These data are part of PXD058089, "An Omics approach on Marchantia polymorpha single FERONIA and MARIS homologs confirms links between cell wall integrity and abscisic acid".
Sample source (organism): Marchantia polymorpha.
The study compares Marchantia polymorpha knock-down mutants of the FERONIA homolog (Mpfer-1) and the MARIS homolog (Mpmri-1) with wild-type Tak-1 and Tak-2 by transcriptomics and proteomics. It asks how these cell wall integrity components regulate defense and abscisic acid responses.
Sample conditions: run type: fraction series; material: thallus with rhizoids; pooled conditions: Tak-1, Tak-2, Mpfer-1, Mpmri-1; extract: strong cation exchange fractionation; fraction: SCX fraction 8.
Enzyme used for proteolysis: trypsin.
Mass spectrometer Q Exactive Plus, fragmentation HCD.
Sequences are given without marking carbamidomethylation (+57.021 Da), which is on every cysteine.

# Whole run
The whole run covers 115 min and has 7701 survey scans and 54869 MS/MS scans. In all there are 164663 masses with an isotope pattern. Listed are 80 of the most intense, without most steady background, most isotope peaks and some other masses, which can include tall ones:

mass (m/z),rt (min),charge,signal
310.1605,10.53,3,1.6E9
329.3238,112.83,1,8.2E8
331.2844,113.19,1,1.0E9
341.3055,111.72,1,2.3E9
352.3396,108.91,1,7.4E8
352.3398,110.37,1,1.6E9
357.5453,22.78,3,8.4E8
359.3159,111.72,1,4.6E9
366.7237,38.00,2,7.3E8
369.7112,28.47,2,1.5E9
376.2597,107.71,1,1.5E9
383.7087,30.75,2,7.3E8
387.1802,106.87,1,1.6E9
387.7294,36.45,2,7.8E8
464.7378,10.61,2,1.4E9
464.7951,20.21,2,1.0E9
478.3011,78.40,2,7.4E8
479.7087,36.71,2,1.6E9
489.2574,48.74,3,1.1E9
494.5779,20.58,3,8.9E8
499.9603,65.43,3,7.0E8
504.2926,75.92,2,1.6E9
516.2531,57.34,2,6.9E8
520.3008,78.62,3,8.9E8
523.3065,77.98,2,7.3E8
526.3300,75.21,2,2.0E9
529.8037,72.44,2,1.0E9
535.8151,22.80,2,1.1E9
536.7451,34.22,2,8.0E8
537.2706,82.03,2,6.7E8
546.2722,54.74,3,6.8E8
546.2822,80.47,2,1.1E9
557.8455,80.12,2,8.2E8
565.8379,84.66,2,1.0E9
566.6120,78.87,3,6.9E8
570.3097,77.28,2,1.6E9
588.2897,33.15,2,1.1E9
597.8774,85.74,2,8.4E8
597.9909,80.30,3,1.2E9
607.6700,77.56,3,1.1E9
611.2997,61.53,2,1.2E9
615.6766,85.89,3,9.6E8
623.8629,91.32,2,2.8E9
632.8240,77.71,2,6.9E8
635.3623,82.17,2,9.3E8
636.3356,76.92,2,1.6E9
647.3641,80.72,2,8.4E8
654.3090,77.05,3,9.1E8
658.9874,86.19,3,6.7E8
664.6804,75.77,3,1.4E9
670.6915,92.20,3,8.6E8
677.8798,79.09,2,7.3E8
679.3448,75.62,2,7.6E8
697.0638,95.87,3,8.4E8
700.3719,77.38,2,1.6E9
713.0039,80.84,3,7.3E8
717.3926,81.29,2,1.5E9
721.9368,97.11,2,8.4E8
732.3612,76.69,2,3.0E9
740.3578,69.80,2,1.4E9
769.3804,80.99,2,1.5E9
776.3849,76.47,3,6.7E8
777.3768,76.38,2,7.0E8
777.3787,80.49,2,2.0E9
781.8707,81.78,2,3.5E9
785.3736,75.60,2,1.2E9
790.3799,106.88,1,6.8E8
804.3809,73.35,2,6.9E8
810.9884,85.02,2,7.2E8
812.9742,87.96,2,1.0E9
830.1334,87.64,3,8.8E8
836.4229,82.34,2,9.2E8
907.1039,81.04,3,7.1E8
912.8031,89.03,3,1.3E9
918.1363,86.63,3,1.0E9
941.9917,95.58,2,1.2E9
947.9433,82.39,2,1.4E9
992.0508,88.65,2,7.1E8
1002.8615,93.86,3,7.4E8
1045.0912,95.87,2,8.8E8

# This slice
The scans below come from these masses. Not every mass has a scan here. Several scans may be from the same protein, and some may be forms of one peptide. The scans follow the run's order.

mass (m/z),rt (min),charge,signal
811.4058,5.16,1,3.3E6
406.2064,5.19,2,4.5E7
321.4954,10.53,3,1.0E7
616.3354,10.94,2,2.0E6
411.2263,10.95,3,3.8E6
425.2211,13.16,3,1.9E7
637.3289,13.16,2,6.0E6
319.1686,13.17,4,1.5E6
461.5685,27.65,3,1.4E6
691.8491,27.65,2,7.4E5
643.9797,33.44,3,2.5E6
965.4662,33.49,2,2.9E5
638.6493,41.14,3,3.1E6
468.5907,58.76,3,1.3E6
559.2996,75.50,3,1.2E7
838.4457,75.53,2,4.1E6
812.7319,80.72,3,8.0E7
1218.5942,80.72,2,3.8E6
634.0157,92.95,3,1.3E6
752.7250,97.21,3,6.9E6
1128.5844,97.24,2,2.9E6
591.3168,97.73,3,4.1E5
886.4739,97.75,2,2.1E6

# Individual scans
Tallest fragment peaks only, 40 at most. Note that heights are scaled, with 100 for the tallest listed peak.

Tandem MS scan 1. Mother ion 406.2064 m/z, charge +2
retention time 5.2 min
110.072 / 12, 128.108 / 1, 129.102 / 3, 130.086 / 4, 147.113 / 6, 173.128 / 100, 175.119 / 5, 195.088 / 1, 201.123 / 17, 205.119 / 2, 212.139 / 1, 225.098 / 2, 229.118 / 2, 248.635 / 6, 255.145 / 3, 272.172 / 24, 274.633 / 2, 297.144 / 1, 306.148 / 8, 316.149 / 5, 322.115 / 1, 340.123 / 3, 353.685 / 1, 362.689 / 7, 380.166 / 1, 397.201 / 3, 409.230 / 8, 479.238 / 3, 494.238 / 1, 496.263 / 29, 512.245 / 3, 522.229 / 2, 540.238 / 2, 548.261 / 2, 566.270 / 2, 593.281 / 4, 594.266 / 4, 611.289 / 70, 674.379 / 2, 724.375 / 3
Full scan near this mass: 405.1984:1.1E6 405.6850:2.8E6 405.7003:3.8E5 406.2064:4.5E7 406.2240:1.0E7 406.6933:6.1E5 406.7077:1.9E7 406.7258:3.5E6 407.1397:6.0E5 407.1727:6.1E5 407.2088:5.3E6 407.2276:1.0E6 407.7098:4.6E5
First choice: SLDSHPR (confidence 0.99)
From: MI domain-containing protein (AXG93_960s1220, A0A176VG49)
Ions assigned:
* 175.119 = y1
* 272.172 = y2
* 409.230 = y3
* 496.263 = y4
* 248.635 = y4 2+
* 611.289 = y5
* 306.148 = y5 2+
* 724.375 = y6
* 362.689 = y6 2+
* 201.123 = b2
* 316.149 = b3
* 540.238 = b5
* 255.145 = y2-NH3
* 479.238 = y4-NH3
* 593.281 = y5-H2O
* 594.266 = y5-NH3
* 297.144 = y5-H2O 2+
* 353.685 = y6-H2O 2+
* 522.229 = b5-H2O
* 173.128 = a2
* 512.245 = a5
* 397.201 = parent-H2O 2+
* 225.098 = int SH
* 229.118 = int LD
* 322.115 = int DSH-H2O
* 340.123 = int DSH
* 110.072 = imm. H

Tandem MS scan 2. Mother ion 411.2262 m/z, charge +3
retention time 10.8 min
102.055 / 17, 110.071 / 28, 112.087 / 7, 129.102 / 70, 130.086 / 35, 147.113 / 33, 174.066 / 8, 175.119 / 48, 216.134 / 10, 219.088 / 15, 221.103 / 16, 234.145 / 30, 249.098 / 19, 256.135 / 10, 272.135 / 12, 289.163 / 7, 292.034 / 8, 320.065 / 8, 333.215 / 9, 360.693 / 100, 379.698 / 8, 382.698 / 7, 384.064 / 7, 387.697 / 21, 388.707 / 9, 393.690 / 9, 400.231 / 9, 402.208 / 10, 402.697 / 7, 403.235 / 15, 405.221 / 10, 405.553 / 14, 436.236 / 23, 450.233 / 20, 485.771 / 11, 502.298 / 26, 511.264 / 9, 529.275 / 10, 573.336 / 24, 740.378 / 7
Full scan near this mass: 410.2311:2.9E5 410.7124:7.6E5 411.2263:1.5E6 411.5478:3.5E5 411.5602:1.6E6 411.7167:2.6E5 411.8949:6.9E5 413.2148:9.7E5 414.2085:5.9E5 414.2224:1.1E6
First choice: RDKEQELVSK (confidence 0.99)
From: MI domain-containing protein (AXG93_960s1220, A0A176VG49)
Ions assigned:
* 147.113 = y1
* 234.145 = y2
* 333.215 = y3
* 272.135 = b2
* 400.231 = b3
* 529.275 = b4
* 393.690 = b6 2+
* 450.233 = b7 2+
* 129.102 = y1-H2O
* 130.086 = y1-NH3
* 216.134 = y2-H2O
* 511.264 = b4-H2O
* 256.135 = b4-H2O 2+
* 405.221 = parent-H2O 3+
* 405.553 = parent-NH3 3+
* 102.055 = imm. E
* 112.087 = imm. R-NH3

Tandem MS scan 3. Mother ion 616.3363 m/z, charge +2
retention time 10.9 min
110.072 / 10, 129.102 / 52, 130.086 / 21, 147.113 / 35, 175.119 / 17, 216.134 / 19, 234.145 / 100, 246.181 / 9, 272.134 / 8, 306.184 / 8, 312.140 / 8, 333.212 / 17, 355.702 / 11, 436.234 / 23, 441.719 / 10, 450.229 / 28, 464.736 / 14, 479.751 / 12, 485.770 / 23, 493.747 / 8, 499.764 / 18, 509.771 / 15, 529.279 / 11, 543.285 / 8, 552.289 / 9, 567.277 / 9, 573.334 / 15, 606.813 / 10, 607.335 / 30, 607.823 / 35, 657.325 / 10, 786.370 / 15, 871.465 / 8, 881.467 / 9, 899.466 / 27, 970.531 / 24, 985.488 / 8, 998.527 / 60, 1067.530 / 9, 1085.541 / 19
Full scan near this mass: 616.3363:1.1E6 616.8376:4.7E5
Same neutral mass as scan 2, at another charge and at about the same time. Recurring here: that scan's b2, b4, b7 2+, y1, y2 and y3.
First choice: RDKEQELVSK (confidence 0.99)
From: MI domain-containing protein (AXG93_960s1220, A0A176VG49)
Ions assigned:
* 147.113 = y1
* 234.145 = y2
* 333.212 = y3
* 272.134 = b2
* 529.279 = b4
* 657.325 = b5
* 786.370 = b6
* 899.466 = b7
* 450.229 = b7 2+
* 998.527 = b8
* 499.764 = b8 2+
* 1085.541 = b9
* 543.285 = b9 2+
* 129.102 = y1-H2O
* 130.086 = y1-NH3
* 216.134 = y2-H2O
* 441.719 = b7-NH3 2+
* 1067.530 = b9-H2O
* 871.465 = a7
* 970.531 = a8
* 607.335 = parent-H2O 2+
* 607.823 = parent-NH3 2+

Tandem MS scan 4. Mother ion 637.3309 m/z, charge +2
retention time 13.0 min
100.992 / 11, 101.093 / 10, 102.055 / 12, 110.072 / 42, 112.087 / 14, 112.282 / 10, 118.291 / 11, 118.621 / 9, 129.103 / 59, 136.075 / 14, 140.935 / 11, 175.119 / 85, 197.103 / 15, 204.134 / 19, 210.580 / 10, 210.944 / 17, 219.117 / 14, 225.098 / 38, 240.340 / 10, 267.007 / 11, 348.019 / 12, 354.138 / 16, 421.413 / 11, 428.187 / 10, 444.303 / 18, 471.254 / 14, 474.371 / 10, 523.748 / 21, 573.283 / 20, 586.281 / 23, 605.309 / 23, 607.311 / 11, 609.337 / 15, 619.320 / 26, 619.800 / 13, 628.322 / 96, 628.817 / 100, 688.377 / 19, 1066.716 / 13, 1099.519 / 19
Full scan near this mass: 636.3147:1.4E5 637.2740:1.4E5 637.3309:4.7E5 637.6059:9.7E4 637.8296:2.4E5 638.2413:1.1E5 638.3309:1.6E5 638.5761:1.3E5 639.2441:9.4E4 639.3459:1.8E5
First choice: KVQDDEDLRR (confidence 0.95)
From: MI domain-containing protein (AXG93_960s1220, A0A176VG49)
Ions assigned:
* 175.119 = y1
* 444.303 = y3
* 688.377 = y5
* 523.748 = y8 2+
* 573.283 = y9 2+
* 471.254 = b4
* 586.281 = b5
* 1099.519 = b9
* 628.322 = parent-H2O 2+
* 628.817 = parent-NH3 2+
* 102.055 = imm. E
* 112.087 = imm. R-NH3

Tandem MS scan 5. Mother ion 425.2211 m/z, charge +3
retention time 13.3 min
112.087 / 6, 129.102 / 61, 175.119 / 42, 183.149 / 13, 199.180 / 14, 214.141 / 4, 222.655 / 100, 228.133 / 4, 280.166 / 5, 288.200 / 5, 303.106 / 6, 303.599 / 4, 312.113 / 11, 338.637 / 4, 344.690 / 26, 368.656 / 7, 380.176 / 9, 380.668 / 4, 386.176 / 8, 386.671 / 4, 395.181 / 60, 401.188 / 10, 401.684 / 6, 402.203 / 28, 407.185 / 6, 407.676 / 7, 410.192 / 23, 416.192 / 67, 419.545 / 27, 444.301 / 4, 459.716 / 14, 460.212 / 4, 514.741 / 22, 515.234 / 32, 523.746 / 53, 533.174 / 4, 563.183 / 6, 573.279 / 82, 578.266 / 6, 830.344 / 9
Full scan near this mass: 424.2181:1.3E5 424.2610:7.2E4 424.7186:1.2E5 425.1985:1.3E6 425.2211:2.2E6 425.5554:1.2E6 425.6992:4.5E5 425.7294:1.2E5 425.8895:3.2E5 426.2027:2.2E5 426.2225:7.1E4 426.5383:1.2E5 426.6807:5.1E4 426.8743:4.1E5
The same neutral mass as scan 4, at another charge and at about the same time. Recurring here: that scan's y1, y3, y8 2+ and y9 2+.
First choice: KVQDDEDLRR (confidence 0.99)
From: MI domain-containing protein (AXG93_960s1220, A0A176VG49)
Ions assigned:
* 175.119 = y1
* 444.301 = y3
* 222.655 = y3 2+
* 280.166 = y4 2+
* 344.690 = y5 2+
* 402.203 = y6 2+
* 459.716 = y7 2+
* 523.746 = y8 2+
* 573.279 = y9 2+
* 830.344 = b7
* 214.141 = y3-NH3 2+
* 514.741 = y8-H2O 2+
* 515.234 = y8-NH3 2+
* 419.545 = parent-NH3 3+
* 228.133 = int VQ
* 112.087 = imm. R-NH3

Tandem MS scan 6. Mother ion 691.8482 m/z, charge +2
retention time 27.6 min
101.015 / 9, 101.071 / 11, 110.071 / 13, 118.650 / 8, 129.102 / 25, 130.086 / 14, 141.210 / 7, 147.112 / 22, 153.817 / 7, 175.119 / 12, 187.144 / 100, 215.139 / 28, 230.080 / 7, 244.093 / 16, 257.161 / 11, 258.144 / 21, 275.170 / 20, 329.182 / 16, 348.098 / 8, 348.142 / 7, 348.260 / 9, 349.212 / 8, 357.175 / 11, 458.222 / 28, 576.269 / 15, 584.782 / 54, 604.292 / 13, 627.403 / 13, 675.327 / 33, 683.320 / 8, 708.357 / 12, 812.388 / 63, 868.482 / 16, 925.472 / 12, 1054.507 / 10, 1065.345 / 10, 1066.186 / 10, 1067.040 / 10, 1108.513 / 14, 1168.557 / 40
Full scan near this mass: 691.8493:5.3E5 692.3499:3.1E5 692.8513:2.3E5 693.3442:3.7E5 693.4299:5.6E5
First choice: TINEIHAEAEQK (confidence 0.99)
From: MI domain-containing protein (AXG93_960s1220, A0A176VG49)
Ions assigned:
* 147.112 = y1
* 275.170 = y2
* 604.292 = y5
* 675.327 = y6
* 812.388 = y7
* 925.472 = y8
* 1054.507 = y9
* 1168.557 = y10
* 584.782 = y10 2+
* 215.139 = b2
* 329.182 = b3
* 458.222 = b4
* 129.102 = y1-H2O
* 130.086 = y1-NH3
* 257.161 = y2-H2O
* 258.144 = y2-NH3
* 576.269 = y10-NH3 2+
* 187.144 = a2
* 244.093 = int NE
* 357.175 = int INE
* 101.071 = imm. Q
* 110.071 = imm. H

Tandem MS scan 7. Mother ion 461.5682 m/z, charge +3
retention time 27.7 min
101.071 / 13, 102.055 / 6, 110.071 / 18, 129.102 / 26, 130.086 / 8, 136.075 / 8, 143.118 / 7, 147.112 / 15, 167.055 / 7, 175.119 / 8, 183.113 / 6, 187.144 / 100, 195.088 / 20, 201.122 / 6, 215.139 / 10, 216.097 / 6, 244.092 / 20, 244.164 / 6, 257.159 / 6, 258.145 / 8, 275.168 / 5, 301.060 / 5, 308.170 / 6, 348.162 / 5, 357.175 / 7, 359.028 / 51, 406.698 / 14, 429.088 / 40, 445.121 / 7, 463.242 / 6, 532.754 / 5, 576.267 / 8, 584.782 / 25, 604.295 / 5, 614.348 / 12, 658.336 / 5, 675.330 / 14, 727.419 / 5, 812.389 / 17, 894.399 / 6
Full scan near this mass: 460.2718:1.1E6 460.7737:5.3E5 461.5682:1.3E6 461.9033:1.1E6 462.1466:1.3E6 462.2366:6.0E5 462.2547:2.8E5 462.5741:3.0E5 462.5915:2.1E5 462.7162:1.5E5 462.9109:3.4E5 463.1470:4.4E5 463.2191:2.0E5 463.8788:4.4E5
Same neutral mass as scan 6, in a different charge state and at about the same time. The peaks in common include that scan's b2, y1, y2, y5, y6, y7 and y10 2+.
First choice: TINEIHAEAEQK (confidence 0.99)
From: MI domain-containing protein (AXG93_960s1220, A0A176VG49)
Ions assigned:
* 147.112 = y1
* 275.168 = y2
* 604.295 = y5
* 675.330 = y6
* 812.389 = y7
* 406.698 = y7 2+
* 463.242 = y8 2+
* 584.782 = y10 2+
* 215.139 = b2
* 129.102 = y1-H2O
* 130.086 = y1-NH3
* 257.159 = y2-H2O
* 258.145 = y2-NH3
* 576.267 = y10-NH3 2+
* 187.144 = a2
* 216.097 = int NE-CO
* 244.092 = int NE
* 357.175 = int INE
* 101.071 = imm. Q
* 102.055 = imm. E
* 110.071 = imm. H

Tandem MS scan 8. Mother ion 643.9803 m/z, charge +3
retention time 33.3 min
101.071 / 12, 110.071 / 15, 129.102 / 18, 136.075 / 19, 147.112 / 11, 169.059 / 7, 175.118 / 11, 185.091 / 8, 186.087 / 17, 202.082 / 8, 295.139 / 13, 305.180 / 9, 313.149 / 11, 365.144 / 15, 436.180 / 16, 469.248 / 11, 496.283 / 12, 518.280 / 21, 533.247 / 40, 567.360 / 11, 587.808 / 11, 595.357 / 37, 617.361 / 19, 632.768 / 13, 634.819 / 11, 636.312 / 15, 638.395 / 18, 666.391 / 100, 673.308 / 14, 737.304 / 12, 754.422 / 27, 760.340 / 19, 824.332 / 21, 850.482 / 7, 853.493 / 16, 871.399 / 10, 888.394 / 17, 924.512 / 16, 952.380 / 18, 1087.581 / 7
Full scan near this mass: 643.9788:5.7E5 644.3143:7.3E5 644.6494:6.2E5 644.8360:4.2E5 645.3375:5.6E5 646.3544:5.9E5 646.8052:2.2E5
First choice: REPIVAPSQGASGM(+15.99)PM(+15.99)NR (confidence 0.99)
From: MI domain-containing protein (AXG93_960s1220, A0A176VG49)
Ions assigned:
* 175.118 = y1
* 533.247 = y4
* 737.304 = y6
* 824.332 = y7
* 952.380 = y9
* 632.768 = y12 2+
* 496.283 = b4
* 595.357 = b5
* 666.391 = b6
* 850.482 = b8
* 518.280 = b10 2+
* 469.248 = y4-CH4SO
* 673.308 = y6-CH4SO
* 760.340 = y7-CH4SO
* 888.394 = y9-CH4SO
* 567.360 = a5
* 638.395 = a6
* 185.091 = int PS
* 186.087 = int QG
* 295.139 = int PSQ-H2O
* 313.149 = int PSQ
* 101.071 = imm. Q

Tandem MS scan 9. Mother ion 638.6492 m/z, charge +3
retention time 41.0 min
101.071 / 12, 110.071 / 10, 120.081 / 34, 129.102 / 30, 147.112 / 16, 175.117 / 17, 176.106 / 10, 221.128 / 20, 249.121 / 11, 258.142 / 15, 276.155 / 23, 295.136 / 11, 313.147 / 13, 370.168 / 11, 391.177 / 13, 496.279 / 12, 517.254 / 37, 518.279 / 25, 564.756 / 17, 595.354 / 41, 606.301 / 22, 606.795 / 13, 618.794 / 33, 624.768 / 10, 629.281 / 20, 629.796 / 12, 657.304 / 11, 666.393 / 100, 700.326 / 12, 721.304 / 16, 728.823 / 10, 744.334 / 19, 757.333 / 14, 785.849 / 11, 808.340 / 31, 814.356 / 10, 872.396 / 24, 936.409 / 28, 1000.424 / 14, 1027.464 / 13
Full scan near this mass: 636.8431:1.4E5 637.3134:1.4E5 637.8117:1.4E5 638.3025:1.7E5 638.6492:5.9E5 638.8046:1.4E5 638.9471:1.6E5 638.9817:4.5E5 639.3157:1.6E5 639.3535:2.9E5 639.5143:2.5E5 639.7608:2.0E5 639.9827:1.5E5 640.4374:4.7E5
Against scan 8, this peptide measures about 15.99 Da lighter. Recurring here: scan 8's b4, b5, b6, b10 2+ and y1. Moved by the same mass, divided by the ion's charge: that scan's y4 to 517.254, y6 to 721.304, y7 to 808.340, y12 2+ to 624.768.
First choice: REPIVAPSQGASGM(+15.99)PMNR (confidence 0.98)
From: MI domain-containing protein (AXG93_960s1220, A0A176VG49)
Ions assigned:
* 175.117 = y1
* 517.254 = y4
* 721.304 = y6
* 808.340 = y7
* 936.409 = y9
* 624.768 = y12 2+
* 496.279 = b4
* 595.354 = b5
* 666.393 = b6
* 518.279 = b10 2+
* 657.304 = y6-CH4SO
* 872.396 = y9-CH4SO
* 295.136 = int PSQ-H2O
* 313.147 = int PSQ
* 370.168 = int PSQG
* 101.071 = imm. Q

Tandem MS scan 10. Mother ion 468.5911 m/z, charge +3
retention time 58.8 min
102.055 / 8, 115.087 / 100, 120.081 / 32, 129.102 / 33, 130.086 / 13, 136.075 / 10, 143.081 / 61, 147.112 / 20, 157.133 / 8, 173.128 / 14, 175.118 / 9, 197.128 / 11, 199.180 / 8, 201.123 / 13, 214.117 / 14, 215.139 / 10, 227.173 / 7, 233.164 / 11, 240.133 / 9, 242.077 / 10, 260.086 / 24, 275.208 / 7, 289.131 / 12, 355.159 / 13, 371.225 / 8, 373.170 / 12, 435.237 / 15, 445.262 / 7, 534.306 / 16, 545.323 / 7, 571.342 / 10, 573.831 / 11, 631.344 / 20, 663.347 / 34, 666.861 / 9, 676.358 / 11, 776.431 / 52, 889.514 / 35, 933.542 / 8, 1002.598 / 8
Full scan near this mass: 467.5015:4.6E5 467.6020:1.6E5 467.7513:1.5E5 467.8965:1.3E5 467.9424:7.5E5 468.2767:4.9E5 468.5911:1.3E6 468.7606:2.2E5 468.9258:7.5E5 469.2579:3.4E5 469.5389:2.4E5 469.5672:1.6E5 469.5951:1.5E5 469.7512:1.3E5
First choice: AADGSLLIEVCKK (confidence 0.99)
From: MI domain-containing protein (AXG93_960s1220, A0A176VG49)
Ions assigned:
* 147.112 = y1
* 275.208 = y2
* 435.237 = y3
* 534.306 = y4
* 663.347 = y5
* 776.431 = y6
* 889.514 = y7
* 445.262 = y7 2+
* 1002.598 = y8
* 545.323 = y9 2+
* 573.831 = y10 2+
* 631.344 = y11 2+
* 666.861 = y12 2+
* 143.081 = b2
* 129.102 = y1-H2O
* 130.086 = y1-NH3
* 115.087 = a2
* 173.128 = int SL-CO
* 199.180 = int LL-CO
* 201.123 = int SL
* 227.173 = int LL
* 242.077 = int DGS-H2O
* 260.086 = int DGS
* 289.131 = int CK
* 371.225 = int GSLL
* 373.170 = int DGSL
* 102.055 = imm. E

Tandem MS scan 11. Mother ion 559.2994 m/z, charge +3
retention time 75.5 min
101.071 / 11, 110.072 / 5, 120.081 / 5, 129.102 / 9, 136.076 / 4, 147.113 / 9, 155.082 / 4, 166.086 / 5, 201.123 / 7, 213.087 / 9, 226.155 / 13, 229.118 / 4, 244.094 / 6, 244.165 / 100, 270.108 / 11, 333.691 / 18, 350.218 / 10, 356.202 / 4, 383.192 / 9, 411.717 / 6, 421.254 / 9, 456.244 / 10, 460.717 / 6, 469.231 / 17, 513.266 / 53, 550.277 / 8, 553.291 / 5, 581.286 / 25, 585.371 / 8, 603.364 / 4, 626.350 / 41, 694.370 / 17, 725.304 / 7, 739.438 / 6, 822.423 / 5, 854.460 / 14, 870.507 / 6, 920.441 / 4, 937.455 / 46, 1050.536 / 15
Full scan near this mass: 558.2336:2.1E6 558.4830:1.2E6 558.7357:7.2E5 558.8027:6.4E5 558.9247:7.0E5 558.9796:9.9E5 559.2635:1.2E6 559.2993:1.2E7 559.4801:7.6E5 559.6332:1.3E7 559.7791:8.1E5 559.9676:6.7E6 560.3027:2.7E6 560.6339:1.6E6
First choice: IVHACIQDLLGPDPK (confidence 0.99)
From: MI domain-containing protein (AXG93_960s1220, A0A176VG49)
Ions assigned:
* 147.113 = y1
* 244.165 = y2
* 456.244 = y4
* 513.266 = y5
* 626.350 = y6
* 739.438 = y7
* 854.460 = y8
* 350.218 = b3
* 421.254 = b4
* 581.286 = b5
* 694.370 = b6
* 822.423 = b7
* 411.717 = b7 2+
* 937.455 = b8
* 469.231 = b8 2+
* 1050.536 = b9
* 129.102 = y1-H2O
* 226.155 = y2-H2O
* 460.717 = b8-NH3 2+
* 553.291 = parent-H2O 3+
* 155.082 = int GP
* 201.123 = int DL-CO
* 213.087 = int PD
* 229.118 = int DL
* 244.094 = int QD
* 270.108 = int GPD
* 383.192 = int LGPD
* 101.071 = imm. Q
* 110.072 = imm. H

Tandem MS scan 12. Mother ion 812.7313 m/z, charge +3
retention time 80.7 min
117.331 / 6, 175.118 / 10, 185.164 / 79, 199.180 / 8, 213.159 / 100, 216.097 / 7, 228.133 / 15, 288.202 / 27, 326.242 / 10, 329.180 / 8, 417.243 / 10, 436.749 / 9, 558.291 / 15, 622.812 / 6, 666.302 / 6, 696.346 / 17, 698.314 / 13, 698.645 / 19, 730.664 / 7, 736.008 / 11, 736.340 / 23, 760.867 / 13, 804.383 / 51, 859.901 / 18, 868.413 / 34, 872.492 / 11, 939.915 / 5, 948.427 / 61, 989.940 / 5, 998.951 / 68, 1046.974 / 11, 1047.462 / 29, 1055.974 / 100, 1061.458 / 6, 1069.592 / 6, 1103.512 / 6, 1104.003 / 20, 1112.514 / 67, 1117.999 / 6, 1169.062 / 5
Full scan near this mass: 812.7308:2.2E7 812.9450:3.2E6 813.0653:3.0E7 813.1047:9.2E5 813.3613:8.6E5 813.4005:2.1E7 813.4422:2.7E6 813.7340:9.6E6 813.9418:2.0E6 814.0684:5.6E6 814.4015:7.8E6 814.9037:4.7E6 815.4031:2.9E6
First choice: VLLNTCQSEFEGADALRDEIR (confidence 0.99)
From: MI domain-containing protein (AXG93_960s1220, A0A176VG49)
Ions assigned:
* 175.118 = y1
* 288.202 = y2
* 417.243 = y3
* 872.492 = y7
* 436.749 = y7 2+
* 558.291 = y10 2+
* 622.812 = y11 2+
* 696.346 = y12 2+
* 760.867 = y13 2+
* 804.383 = y14 2+
* 868.413 = y15 2+
* 948.427 = y16 2+
* 998.951 = y17 2+
* 1055.974 = y18 2+
* 1112.514 = y19 2+
* 1169.062 = y20 2+
* 213.159 = b2
* 326.242 = b3
* 859.901 = y15-NH3 2+
* 939.915 = y16-NH3 2+
* 989.940 = y17-H2O 2+
* 1046.974 = y18-H2O 2+
* 1047.462 = y18-NH3 2+
* 1103.512 = y19-H2O 2+
* 1104.003 = y19-NH3 2+
* 185.164 = a2
* 216.097 = int NT
* 228.133 = int LN
* 329.180 = int LNT

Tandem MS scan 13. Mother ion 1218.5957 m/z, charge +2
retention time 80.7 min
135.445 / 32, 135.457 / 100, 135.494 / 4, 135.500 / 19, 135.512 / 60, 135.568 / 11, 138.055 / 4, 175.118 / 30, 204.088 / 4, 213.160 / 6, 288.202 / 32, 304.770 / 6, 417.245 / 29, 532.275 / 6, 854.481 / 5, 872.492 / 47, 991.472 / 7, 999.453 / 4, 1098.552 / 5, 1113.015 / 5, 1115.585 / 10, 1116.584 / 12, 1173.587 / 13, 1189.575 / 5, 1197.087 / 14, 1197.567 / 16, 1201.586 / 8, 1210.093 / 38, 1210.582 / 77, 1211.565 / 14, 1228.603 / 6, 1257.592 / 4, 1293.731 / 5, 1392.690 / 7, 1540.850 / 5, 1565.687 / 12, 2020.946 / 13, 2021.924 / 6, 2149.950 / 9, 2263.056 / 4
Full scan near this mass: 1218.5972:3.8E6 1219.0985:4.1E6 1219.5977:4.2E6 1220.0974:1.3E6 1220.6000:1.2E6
Same neutral mass as scan 12, in a different charge state and at about the same time. Recurring here: scan 12's b2, y1, y2, y3 and y7.
First choice: VLLNTCQSEFEGADALRDEIR (confidence 0.90)
From: MI domain-containing protein (AXG93_960s1220, A0A176VG49)
Ions assigned:
* 175.118 = y1
* 288.202 = y2
* 417.245 = y3
* 532.275 = y4
* 872.492 = y7
* 1115.585 = y10
* 213.160 = b2
* 854.481 = y7-H2O
* 1098.552 = y10-NH3
* 1116.584 = y10 M+1

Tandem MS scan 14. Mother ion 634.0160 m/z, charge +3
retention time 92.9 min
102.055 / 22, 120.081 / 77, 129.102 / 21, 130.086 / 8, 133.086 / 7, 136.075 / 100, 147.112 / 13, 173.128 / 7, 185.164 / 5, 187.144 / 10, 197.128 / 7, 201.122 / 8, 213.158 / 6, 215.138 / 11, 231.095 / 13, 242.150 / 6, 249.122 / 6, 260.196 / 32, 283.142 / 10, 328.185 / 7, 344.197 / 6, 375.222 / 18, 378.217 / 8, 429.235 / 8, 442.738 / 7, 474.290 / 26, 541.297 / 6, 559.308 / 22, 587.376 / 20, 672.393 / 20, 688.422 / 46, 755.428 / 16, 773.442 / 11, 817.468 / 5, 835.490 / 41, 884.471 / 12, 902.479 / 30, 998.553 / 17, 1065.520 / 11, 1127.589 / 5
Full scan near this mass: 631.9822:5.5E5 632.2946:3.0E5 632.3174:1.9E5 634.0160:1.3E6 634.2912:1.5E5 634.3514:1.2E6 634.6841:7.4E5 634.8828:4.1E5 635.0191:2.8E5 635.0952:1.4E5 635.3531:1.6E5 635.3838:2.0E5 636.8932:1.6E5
First choice: KTESLLTEYFTIVDLK (confidence 0.99)
From: MI domain-containing protein (AXG93_960s1220, A0A176VG49)
Ions assigned:
* 147.112 = y1
* 260.196 = y2
* 375.222 = y3
* 474.290 = y4
* 587.376 = y5
* 688.422 = y6
* 835.490 = y7
* 998.553 = y8
* 1127.589 = y9
* 559.308 = b5
* 672.393 = b6
* 773.442 = b7
* 902.479 = b8
* 129.102 = y1-H2O
* 130.086 = y1-NH3
* 541.297 = b5-H2O
* 328.185 = b6-NH3 2+
* 755.428 = b7-H2O
* 378.217 = b7-H2O 2+
* 884.471 = b8-H2O
* 442.738 = b8-H2O 2+
* 173.128 = int SL-CO
* 185.164 = int IV-CO
* 187.144 = int LT-CO
* 197.128 = int LT-H2O
* 201.122 = int SL
* 213.158 = int IV
* 215.138 = int LT
* 231.095 = int TE
* 249.122 = int FT
* 429.235 = int TIVD
* 102.055 = imm. E
* 120.081 = imm. F
* 136.075 = imm. Y

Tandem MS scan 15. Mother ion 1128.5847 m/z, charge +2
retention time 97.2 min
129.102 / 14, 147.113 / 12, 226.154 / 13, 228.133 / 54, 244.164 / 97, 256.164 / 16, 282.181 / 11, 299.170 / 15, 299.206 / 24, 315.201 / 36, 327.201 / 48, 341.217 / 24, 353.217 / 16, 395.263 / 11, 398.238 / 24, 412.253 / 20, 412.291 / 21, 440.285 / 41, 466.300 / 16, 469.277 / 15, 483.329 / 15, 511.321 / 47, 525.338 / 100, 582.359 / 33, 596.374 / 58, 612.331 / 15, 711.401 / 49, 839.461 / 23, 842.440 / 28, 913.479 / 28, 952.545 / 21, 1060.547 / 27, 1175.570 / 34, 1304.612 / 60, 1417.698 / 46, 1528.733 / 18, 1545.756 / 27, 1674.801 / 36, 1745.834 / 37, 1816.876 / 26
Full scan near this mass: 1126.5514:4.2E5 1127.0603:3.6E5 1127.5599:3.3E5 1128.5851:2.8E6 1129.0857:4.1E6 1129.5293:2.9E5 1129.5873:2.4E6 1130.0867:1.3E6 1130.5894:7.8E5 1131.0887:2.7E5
First choice: AGVVLAAEQLEDFAMDAPLAPK (confidence 0.99)
From: MI domain-containing protein (AXG93_960s1220, A0A176VG49)
Ions assigned:
* 147.113 = y1
* 244.164 = y2
* 315.201 = y3
* 525.338 = y5
* 596.374 = y6
* 842.440 = y8
* 913.479 = y9
* 1060.547 = y10
* 1175.570 = y11
* 1304.612 = y12
* 1417.698 = y13
* 1674.801 = y15
* 1745.834 = y16
* 1816.876 = y17
* 228.133 = b3
* 327.201 = b4
* 440.285 = b5
* 511.321 = b6
* 582.359 = b7
* 711.401 = b8
* 839.461 = b9
* 952.545 = b10
* 1545.756 = b15
* 129.102 = y1-H2O
* 226.154 = y2-H2O
* 1528.733 = b15-NH3
* 299.206 = a4
* 412.291 = a5
* 483.329 = a6
* 256.164 = int GVV
* 282.181 = int APL
* 353.217 = int APLA

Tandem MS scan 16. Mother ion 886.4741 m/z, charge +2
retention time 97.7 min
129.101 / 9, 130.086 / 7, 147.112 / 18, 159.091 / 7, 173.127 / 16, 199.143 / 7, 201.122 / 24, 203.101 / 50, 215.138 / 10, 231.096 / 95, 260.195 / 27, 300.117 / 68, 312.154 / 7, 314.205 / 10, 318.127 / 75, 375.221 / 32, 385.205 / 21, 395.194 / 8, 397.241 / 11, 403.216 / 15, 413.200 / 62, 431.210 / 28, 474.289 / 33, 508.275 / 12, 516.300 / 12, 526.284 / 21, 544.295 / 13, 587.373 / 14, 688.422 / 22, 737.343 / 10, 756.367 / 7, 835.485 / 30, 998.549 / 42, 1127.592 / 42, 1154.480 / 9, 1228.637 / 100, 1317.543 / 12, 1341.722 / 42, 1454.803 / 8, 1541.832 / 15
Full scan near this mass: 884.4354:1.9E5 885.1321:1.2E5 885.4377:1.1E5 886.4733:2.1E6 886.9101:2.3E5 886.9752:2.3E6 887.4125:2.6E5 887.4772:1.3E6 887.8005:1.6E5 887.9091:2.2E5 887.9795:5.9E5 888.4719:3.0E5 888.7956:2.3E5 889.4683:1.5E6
Compared with scan 14, this peptide measures about 128.09 Da lighter. Recurring here: that scan's y2, y3, y4, y5, y6, y7, y8 and y9. Shifted by that mass: scan 14's b5 to 431.210 (b4 here), b6 to 544.295 (b5 here).
First choice: TESLLTEYFTIVDLK (confidence 0.99)
From: MI domain-containing protein (AXG93_960s1220, A0A176VG49)
Ions assigned:
* 147.112 = y1
* 260.195 = y2
* 375.221 = y3
* 474.289 = y4
* 587.373 = y5
* 688.422 = y6
* 835.485 = y7
* 998.549 = y8
* 1127.592 = y9
* 1228.637 = y10
* 1341.722 = y11
* 1454.803 = y12
* 1541.832 = y13
* 231.096 = b2
* 318.127 = b3
* 431.210 = b4
* 544.295 = b5
* 129.101 = y1-H2O
* 130.086 = y1-NH3
* 300.117 = b3-H2O
* 413.200 = b4-H2O
* 526.284 = b5-H2O
* 756.367 = b7-H2O
* 203.101 = a2
* 403.216 = a4
* 516.300 = a5
* 173.127 = int SL-CO
* 201.122 = int SL
* 215.138 = int LT
* 314.205 = int SLL

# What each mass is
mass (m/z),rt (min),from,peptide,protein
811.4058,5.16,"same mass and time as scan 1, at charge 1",SLDSHPR,MI domain-containing protein (A0A176VG49)
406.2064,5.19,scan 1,SLDSHPR,MI domain-containing protein (A0A176VG49)
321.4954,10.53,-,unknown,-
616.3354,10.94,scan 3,RDKEQELVSK,MI domain-containing protein (A0A176VG49)
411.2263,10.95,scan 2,RDKEQELVSK,MI domain-containing protein (A0A176VG49)
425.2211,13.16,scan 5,KVQDDEDLRR,MI domain-containing protein (A0A176VG49)
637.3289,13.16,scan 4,KVQDDEDLRR,MI domain-containing protein (A0A176VG49)
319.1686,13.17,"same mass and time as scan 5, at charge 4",KVQDDEDLRR,MI domain-containing protein (A0A176VG49)
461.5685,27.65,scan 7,TINEIHAEAEQK,MI domain-containing protein (A0A176VG49)
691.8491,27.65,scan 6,TINEIHAEAEQK,MI domain-containing protein (A0A176VG49)
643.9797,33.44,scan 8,REPIVAPSQGASGM(+15.99)PM(+15.99)NR,MI domain-containing protein (A0A176VG49)
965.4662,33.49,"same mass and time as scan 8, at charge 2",REPIVAPSQGASGM(+15.99)PM(+15.99)NR,MI domain-containing protein (A0A176VG49)
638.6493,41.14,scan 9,REPIVAPSQGASGM(+15.99)PMNR,MI domain-containing protein (A0A176VG49)
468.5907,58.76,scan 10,AADGSLLIEVCKK,MI domain-containing protein (A0A176VG49)
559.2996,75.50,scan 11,IVHACIQDLLGPDPK,MI domain-containing protein (A0A176VG49)
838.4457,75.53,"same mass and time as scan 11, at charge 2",IVHACIQDLLGPDPK,MI domain-containing protein (A0A176VG49)
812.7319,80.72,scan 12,VLLNTCQSEFEGADALRDEIR,MI domain-containing protein (A0A176VG49)
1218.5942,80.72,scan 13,VLLNTCQSEFEGADALRDEIR,MI domain-containing protein (A0A176VG49)
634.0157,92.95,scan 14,KTESLLTEYFTIVDLK,MI domain-containing protein (A0A176VG49)
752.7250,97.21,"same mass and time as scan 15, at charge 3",AGVVLAAEQLEDFAMDAPLAPK,MI domain-containing protein (A0A176VG49)
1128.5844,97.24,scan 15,AGVVLAAEQLEDFAMDAPLAPK,MI domain-containing protein (A0A176VG49)
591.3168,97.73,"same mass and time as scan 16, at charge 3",TESLLTEYFTIVDLK,MI domain-containing protein (A0A176VG49)
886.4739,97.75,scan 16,TESLLTEYFTIVDLK,MI domain-containing protein (A0A176VG49)

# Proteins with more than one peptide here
- Scans 1, 2, 3, 4, 5, 6, 7, 8, 9, 10, 11, 12, 13, 14, 15 and 16: 11 peptides of MI domain-containing protein (AXG93_960s1220, A0A176VG49). These scans cover residues 329-349, 391-405, 446-452, 483-494, 568-585, 681-696, 726-735, 753-774 and 788-809 of its 890 residues.